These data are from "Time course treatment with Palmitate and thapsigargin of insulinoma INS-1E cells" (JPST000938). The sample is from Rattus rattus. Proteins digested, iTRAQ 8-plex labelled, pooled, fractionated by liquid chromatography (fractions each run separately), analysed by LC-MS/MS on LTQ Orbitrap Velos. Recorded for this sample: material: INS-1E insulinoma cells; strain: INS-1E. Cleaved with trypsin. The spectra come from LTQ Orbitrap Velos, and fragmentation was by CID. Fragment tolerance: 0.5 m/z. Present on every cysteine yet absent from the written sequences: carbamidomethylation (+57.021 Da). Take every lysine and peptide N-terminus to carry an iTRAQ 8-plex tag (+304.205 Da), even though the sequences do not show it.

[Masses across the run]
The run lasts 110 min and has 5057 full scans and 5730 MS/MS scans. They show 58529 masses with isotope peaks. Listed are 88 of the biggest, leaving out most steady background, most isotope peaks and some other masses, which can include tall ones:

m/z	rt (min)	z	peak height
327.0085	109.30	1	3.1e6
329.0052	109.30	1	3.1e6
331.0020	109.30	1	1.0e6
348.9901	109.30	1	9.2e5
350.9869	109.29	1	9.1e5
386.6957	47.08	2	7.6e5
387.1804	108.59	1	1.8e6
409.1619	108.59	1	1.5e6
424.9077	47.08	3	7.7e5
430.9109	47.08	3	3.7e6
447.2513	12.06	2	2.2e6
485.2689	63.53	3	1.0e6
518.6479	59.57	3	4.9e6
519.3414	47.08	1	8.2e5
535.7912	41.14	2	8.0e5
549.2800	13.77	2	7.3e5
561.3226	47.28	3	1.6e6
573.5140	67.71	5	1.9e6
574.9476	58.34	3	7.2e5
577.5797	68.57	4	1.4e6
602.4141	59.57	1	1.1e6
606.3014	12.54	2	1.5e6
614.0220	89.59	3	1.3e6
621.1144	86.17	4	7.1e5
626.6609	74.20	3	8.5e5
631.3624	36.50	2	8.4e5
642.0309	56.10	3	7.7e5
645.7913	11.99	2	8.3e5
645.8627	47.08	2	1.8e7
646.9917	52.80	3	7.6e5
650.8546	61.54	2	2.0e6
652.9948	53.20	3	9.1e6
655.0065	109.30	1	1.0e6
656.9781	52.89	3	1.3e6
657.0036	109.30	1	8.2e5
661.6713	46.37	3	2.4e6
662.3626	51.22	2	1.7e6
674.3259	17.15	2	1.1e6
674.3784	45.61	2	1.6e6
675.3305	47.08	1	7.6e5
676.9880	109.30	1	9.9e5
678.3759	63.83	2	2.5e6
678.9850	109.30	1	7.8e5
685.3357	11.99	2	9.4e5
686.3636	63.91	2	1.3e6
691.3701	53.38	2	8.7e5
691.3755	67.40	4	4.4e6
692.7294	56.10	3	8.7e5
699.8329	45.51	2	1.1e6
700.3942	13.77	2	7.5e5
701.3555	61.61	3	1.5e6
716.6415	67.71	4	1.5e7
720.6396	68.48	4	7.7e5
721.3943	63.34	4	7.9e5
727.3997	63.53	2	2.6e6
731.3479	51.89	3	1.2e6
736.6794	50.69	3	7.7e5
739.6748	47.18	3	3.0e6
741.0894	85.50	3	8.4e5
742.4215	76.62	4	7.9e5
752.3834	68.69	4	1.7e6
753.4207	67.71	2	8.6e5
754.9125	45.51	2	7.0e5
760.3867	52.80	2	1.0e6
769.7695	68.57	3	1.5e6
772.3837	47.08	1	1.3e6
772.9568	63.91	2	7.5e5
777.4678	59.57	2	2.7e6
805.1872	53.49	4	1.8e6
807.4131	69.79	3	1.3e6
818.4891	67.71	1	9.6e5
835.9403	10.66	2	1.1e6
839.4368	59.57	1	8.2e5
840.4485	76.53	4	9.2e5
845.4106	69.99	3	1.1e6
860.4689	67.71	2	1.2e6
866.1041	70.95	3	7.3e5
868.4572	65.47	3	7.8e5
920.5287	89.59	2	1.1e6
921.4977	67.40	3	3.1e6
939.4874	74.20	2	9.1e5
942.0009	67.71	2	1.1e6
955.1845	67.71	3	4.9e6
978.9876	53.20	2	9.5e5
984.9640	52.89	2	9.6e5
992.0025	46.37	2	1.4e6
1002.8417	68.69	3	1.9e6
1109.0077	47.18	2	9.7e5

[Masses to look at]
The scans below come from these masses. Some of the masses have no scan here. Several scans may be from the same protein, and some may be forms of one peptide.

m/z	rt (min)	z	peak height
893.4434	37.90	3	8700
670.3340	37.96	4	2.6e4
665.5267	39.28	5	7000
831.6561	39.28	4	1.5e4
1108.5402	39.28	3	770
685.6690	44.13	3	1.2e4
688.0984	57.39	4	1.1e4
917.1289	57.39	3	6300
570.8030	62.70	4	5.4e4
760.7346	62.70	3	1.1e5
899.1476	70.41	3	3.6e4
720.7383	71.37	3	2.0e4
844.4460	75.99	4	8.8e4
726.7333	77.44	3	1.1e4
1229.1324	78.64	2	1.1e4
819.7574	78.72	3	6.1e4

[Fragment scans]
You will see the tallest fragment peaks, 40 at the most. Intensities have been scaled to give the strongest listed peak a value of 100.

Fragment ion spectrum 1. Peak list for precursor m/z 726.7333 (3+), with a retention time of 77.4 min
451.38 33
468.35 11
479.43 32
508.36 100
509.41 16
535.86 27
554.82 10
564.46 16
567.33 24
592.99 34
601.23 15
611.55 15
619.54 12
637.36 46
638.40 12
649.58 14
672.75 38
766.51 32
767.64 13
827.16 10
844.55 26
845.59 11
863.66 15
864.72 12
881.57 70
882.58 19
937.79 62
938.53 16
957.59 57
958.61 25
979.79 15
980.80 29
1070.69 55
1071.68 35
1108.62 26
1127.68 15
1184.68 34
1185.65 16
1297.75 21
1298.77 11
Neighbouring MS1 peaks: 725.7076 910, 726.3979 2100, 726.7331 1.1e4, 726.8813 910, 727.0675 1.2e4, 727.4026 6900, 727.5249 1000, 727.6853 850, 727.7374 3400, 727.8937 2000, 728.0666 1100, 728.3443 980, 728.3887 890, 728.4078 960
Possible peptides: {"YVYNIIGGLDEEGK": "99%"}
Labelled peaks: 508.36 y2 | 881.57 y5 | 957.59 b5 | 1070.69 b6 | 637.36 y3 | 1071.68 b6 isotope | 1184.68 b8 | 592.99 b8^2 | 451.38 y1 | 766.51 y4 | 479.43 b5^2 | 535.86 b6^2 | 1108.62 y8 | 844.55 b4 | 958.61 b5 isotope | 567.33 b2 | 1297.75 b9 | 882.58 y5 isotope | 509.41 y2 isotope | 564.46 b7^2 | 1185.65 b8 isotope | 1127.68 b7 | 611.55 y9^2 | 649.58 b9^2 | 767.64 y4 isotope | 638.40 y3 isotope | 845.59 b4 isotope | 1298.77 b9 isotope | 468.35 b1 | 827.16 b12-18^2 | 554.82 y8^2

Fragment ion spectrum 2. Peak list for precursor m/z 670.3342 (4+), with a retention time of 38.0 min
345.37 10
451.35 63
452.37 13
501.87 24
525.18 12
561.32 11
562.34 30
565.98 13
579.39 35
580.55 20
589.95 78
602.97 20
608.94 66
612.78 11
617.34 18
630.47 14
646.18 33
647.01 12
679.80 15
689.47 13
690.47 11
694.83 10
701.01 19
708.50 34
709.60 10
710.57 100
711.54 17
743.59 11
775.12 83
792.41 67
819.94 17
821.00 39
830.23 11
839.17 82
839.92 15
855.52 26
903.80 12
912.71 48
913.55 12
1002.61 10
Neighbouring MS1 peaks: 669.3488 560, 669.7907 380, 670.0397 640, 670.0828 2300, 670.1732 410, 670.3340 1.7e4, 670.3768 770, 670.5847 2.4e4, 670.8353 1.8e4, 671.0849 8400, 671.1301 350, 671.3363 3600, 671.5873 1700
Possible peptides: {"RLDGESSELQEQM[+15.9949]M[+15.9949]EQK": "99%"}
Labelled peaks: 710.57 b10^2 | 775.12 b11^2 | 839.17 b12^2 | 589.95 b8^2 | 451.35 y1 | 912.71 b13^2 | 579.39 y2 | 708.50 y3 | 646.18 b9^2 | 855.52 y4 | 501.87 y5^2 | 630.47 y7^2 | 565.98 y6^2 | 452.37 y1 isotope | 689.47 b3 | 561.32 y2-18 | 694.83 y8^2 | 709.60 y3 isotope | 1002.61 y5 | 345.37 b3^2

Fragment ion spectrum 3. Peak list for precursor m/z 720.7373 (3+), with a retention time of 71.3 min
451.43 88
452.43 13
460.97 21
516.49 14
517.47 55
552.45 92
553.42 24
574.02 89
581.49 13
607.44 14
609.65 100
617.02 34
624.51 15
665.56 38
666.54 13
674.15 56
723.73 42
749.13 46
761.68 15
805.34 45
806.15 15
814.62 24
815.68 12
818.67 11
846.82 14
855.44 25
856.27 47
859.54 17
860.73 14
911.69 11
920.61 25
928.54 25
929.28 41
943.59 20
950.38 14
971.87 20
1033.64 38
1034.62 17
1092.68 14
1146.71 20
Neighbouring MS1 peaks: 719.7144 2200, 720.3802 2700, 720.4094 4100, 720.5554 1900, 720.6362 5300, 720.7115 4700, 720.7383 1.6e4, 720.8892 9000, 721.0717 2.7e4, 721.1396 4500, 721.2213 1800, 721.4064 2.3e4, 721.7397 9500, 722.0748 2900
Possible peptides: {"AEGSEAALLAEVYTK": "99%"}
Labelled peaks: 609.65 b10^2 | 552.45 y2 | 574.02 b9^2 | 451.43 y1 | 674.15 b11^2 | 517.47 b8^2 | 805.34 b13^2 | 723.73 b12^2 | 1033.64 b8 | 920.61 b7 | 855.44 b14^2 | 553.42 y2 isotope | 814.62 y4 | 460.97 b7^2 | 943.59 y5 | 1146.71 b9 | 1034.62 b8 isotope | 452.43 y1 isotope | 815.68 y4 isotope

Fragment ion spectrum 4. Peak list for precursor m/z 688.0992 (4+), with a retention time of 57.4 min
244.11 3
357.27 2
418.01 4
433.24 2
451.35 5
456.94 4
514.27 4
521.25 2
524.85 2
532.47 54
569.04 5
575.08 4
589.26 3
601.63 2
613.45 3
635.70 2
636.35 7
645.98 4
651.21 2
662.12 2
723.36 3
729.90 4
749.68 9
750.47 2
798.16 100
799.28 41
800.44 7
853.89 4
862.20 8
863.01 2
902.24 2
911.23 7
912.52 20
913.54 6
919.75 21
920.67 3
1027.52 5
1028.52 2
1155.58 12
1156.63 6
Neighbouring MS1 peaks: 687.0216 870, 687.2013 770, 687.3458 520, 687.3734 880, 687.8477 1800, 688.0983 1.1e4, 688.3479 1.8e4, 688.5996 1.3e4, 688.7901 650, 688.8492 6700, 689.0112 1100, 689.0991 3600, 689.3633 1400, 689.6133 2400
Possible peptides: {"TDDYLDQPCCETINRIK": "99%"}
Labelled peaks: 798.16 y10^2 | 532.47 y10^3 | 919.75 y12^2 | 912.52 b5 | 1155.58 b7 | 749.68 y9^2 | 862.20 y11^2 | 636.35 b3 | 1156.63 b7 isotope | 913.54 b5 isotope | 451.35 y1 | 1027.52 b6 | 524.85 y6^2 | 1028.52 b6 isotope | 521.25 b2

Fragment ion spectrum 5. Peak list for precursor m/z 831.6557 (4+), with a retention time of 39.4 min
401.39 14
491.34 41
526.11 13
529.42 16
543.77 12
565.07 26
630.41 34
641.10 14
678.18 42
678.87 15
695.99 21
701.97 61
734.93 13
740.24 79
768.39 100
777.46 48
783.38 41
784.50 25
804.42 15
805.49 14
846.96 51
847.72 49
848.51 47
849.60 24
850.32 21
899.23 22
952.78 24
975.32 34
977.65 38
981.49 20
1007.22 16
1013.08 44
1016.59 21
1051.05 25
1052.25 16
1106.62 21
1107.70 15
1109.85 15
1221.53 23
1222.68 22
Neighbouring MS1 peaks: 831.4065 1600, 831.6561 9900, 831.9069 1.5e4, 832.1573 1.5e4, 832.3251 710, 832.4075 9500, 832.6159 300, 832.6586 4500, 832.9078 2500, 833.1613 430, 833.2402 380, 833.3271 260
Possible peptides: {"EKDSPHM[+15.9949]QDPNQADEEAM[+15.9949]TQIIR": "99%"}
Labelled peaks: 740.24 b14^3 | 701.97 b13^3 or y12-18^2 | 846.96 b9^2 | 777.46 y6 | 848.51 y7 | 1013.08 b21^3 | 678.18 b12^3 | 491.34 b3^2 | 783.38 b15^3 | 977.65 y8 | 975.32 b20^3 | 630.41 y5 | 849.60 y7 isotope | 952.78 b11^2 | 1221.53 y10 | 1222.68 y10 isotope | 1016.59 b12^2 | 1106.62 y9 | 981.49 b3 | 529.42 y4 | 1109.85 b14^2 | 1107.70 y9 isotope | 401.39 y3

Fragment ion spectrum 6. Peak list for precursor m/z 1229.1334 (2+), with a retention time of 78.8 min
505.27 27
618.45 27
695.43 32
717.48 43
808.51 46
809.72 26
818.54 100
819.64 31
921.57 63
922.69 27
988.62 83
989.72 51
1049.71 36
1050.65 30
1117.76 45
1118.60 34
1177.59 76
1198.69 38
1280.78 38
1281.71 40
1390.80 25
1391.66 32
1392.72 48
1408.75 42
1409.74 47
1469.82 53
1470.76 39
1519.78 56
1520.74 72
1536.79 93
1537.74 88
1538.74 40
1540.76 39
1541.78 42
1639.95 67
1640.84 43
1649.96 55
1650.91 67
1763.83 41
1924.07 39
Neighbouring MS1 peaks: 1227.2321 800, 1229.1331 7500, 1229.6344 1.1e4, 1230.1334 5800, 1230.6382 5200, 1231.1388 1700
Possible peptides: {"TECLIQQYEAVSLLNSER": "99%"}
Labelled peaks: 818.54 y7 | 1536.79 y13 | 1537.74 y13 isotope | 988.62 y9 | 1177.59 b7 | 1650.91 y14 isotope | 1639.95 b11 | 921.57 b5 | 1649.96 y14 | 1469.82 b9 | 989.72 y9 isotope | 1409.74 y12 isotope | 808.51 b4 | 1117.76 y10 | 1640.84 b11 isotope | 1408.75 y12 | 1541.78 b10 isotope | 1540.76 b10 | 1470.76 b9 isotope | 1280.78 y11 | 1049.71 b6 | 1118.60 y10 isotope | 695.43 b3 | 819.64 y7 isotope | 1050.65 b6 isotope | 922.69 b5 isotope | 505.27 y4 | 618.45 y5 | 1390.80 y12-18

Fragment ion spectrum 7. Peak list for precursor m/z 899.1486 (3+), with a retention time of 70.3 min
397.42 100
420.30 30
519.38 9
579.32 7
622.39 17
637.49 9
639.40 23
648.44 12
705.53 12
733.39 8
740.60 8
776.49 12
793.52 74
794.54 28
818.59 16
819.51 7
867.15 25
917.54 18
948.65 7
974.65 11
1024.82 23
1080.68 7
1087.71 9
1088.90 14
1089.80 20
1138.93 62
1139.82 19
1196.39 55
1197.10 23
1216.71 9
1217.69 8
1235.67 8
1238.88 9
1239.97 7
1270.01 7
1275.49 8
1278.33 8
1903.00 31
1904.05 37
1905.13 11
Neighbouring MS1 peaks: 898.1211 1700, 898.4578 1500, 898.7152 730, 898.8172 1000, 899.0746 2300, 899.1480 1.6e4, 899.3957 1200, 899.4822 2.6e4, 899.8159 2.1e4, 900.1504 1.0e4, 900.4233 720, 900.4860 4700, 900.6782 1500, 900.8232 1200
Possible peptides: {"DVEGIVGLEQVSSLGDGPPGGRPR": "90%"}
Labelled peaks: 397.42 y8^2 | 793.52 y8 | 1138.93 y23^2 | 1904.05 b16 isotope | 1903.00 b16 | 420.30 b1 | 794.54 y8 isotope | 1024.82 y21^2 | 639.40 y6 | 917.54 b6 | 622.39 y6-17 | 818.59 b5 | 1088.90 y22^2 | 776.49 y8-17 | 648.44 b3 | 705.53 b4 | 974.65 b7 | 1216.71 b9 | 1087.71 b8 | 519.38 b2 | 1235.67 y13-17 | 740.60 y15^2 | 1217.69 b9 isotope | 948.65 y10-17 | 819.51 b5 isotope

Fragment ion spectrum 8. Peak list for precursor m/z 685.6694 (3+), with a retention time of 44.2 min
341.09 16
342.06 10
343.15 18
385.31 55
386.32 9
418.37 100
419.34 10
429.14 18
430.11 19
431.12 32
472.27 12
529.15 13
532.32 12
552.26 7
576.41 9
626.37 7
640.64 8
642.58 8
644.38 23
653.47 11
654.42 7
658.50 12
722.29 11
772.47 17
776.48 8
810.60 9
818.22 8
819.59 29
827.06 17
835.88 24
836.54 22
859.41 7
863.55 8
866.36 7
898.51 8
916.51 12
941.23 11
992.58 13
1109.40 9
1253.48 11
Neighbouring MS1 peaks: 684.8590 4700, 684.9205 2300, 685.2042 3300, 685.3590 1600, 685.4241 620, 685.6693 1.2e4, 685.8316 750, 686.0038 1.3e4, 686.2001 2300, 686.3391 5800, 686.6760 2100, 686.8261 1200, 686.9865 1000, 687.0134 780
Possible peptides: {"LPSSSSEM[+15.9949]GSQDGSPLR": "99%"}
Labelled peaks: 418.37 b1 | 385.31 y3 | 819.59 y16^2 | 835.88 b14^2 | 644.38 y6 | 430.11 y8^2 | 827.06 b14-18^2 | 772.47 y7 | 992.58 b7 | 916.51 y9 | 472.27 y4 | 532.32 y10^2 | 941.23 b16^2 | 419.34 b1 isotope | 386.32 y3 isotope | 810.60 y16-18^2 | 776.48 b5 | 863.55 b6 | 640.64 y12^2 | 898.51 y9-18 | 642.58 b10^2 | 626.37 y6-18 | 859.41 y8

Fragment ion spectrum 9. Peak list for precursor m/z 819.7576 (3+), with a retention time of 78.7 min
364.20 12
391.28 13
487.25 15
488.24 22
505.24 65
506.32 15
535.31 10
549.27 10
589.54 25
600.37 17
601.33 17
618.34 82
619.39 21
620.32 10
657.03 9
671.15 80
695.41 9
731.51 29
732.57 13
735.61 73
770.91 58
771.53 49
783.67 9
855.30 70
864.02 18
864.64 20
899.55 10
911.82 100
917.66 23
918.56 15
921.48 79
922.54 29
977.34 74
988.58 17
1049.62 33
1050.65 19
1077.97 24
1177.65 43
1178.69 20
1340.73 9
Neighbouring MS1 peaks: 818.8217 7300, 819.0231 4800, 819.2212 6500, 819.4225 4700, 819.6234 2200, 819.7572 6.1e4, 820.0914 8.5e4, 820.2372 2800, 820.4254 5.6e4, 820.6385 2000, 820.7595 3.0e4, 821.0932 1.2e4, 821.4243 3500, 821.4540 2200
The same neutral mass as scan 6, at another charge and at about the same time. Shared peaks include that scan's b3, b5, b6, b7, y4, y5 and y9.
Possible peptides: {"TECLIQQYEAVSLLNSER": "99%"}
Labelled peaks: 911.82 b13-18^2 | 618.34 y5 | 921.48 b5 | 977.34 b14^2 | 735.61 b9^2 | 855.30 b12-18^2 | 505.24 y4 | 770.91 b10^2 | 1177.65 b7 | 1049.62 b6 | 922.54 b5 isotope | 731.51 y6 | 589.54 b7^2 | 1077.97 b16^2 | 917.66 y8 | 488.24 y4-17 | 619.39 y5 isotope | 1178.69 b7 isotope | 1050.65 b6 isotope | 864.02 b12^2 | 601.33 y5-17 | 600.37 y5-18 | 988.58 y9 | 506.32 y4 isotope | 487.25 y4-18 | 918.56 y8 isotope | 391.28 y3 | 732.57 y6 isotope | 899.55 y8-18 | 535.31 b2 | 1340.73 b8 | 695.41 b3

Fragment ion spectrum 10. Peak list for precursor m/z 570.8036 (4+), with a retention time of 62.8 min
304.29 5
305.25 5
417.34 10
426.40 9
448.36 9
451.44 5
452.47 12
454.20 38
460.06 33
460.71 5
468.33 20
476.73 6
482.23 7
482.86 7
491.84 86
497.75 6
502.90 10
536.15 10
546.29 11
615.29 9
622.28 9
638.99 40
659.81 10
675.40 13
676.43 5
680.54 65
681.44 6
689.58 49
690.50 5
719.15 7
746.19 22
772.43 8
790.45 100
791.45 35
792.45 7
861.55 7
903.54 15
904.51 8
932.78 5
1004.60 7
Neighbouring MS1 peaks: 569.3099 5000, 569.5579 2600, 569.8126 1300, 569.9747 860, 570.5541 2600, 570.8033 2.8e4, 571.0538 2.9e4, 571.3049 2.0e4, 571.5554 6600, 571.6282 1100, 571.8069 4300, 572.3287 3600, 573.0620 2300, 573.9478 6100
Possible peptides: {"YFNDKTIDEELER": "99%"}
Labelled peaks: 790.45 y6 | 680.54 b6-18^2 | 689.58 b6^2 | 638.99 b5^2 | 791.45 y6 isotope | 746.19 b7^2 | 468.33 b1 | 903.54 y7 | 675.40 y5 | 452.47 y7^2 | 546.29 y4 | 417.34 y3 | 502.90 y8^2 | 615.29 b2 | 904.51 y7 isotope | 772.43 y6-18 | 1004.60 y8 | 719.15 y9^2 | 304.29 y2 | 676.43 y5 isotope | 932.78 b10^2

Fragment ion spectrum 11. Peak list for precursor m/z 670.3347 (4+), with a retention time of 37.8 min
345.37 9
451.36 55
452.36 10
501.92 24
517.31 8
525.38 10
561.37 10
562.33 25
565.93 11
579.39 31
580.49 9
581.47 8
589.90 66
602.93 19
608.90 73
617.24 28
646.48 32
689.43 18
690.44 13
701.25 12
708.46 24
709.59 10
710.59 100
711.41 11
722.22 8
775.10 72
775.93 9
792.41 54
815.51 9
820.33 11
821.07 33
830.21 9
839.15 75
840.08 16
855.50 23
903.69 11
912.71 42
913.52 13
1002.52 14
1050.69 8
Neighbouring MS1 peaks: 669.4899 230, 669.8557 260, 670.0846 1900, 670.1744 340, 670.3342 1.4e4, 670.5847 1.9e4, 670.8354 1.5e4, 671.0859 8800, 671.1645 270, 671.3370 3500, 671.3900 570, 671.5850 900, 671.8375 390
Same precursor as scan 2 and at about the same time. Shared peaks include scan 2's b13^2, y1, y2, y3, y4, y5, y5^2 and y6^2.
Possible peptides: {"RLDGESSELQEQM[+15.9949]M[+15.9949]EQK": "99%"}
Labelled peaks: 710.59 b10^2 | 839.15 b12^2 | 775.10 b11^2 | 589.90 b8^2 | 451.36 y1 | 912.71 b13^2 | 646.48 b9^2 | 579.39 y2 | 562.33 y2-17 | 708.46 y3 | 501.92 y5^2 | 855.50 y4 | 689.43 b3 | 1002.52 y5 | 565.93 y6^2 | 903.69 b13-18^2 | 709.59 y3 isotope | 561.37 y2-18 | 525.38 b7^2 | 452.36 y1 isotope | 345.37 b3^2 | 580.49 y2 isotope | 815.51 y10^2 | 1050.69 b15^2

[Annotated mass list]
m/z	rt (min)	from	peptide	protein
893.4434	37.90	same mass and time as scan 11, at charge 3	RLDGESSELQEQM[+15.9949]M[+15.9949]EQK	Myh14
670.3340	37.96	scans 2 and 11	RLDGESSELQEQM[+15.9949]M[+15.9949]EQK	Myh14
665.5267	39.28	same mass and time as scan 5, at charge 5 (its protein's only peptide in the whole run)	EKDSPHM[+15.9949]QDPNQADEEAM[+15.9949]TQIIR	Nfya (rests on one peptide)
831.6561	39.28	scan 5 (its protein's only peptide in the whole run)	EKDSPHM[+15.9949]QDPNQADEEAM[+15.9949]TQIIR	Nfya (rests on one peptide)
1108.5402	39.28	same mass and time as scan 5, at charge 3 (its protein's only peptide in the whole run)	EKDSPHM[+15.9949]QDPNQADEEAM[+15.9949]TQIIR	Nfya (rests on one peptide)
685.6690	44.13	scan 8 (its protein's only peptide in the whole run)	LPSSSSEM[+15.9949]GSQDGSPLR	Ggt7 (rests on one peptide)
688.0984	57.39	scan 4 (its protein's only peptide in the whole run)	TDDYLDQPCCETINRIK	Gdi2 (rests on one peptide)
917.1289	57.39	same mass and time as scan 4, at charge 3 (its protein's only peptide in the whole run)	TDDYLDQPCCETINRIK	Gdi2 (rests on one peptide)
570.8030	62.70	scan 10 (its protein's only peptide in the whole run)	YFNDKTIDEELER	Tmx2 (rests on one peptide)
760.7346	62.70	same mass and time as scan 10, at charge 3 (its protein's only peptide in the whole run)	YFNDKTIDEELER	Tmx2 (rests on one peptide)
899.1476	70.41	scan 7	DVEGIVGLEQVSSLGDGPPGGRPR	Myh14
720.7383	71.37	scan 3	AEGSEAALLAEVYTK	Abcf3
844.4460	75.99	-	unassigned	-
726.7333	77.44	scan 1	YVYNIIGGLDEEGK	Psmb1
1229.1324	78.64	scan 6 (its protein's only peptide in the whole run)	TECLIQQYEAVSLLNSER	Macf1 (rests on one peptide)
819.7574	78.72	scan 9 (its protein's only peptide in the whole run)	TECLIQQYEAVSLLNSER	Macf1 (rests on one peptide)

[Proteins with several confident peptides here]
- Scans 2, 7 and 11: 2 peptides of Myosin heavy chain 14 (Myh14, F1LNF0, Rattus norvegicus). These scans cover residues 657-680 and 1093-1109 of its 2013 residues.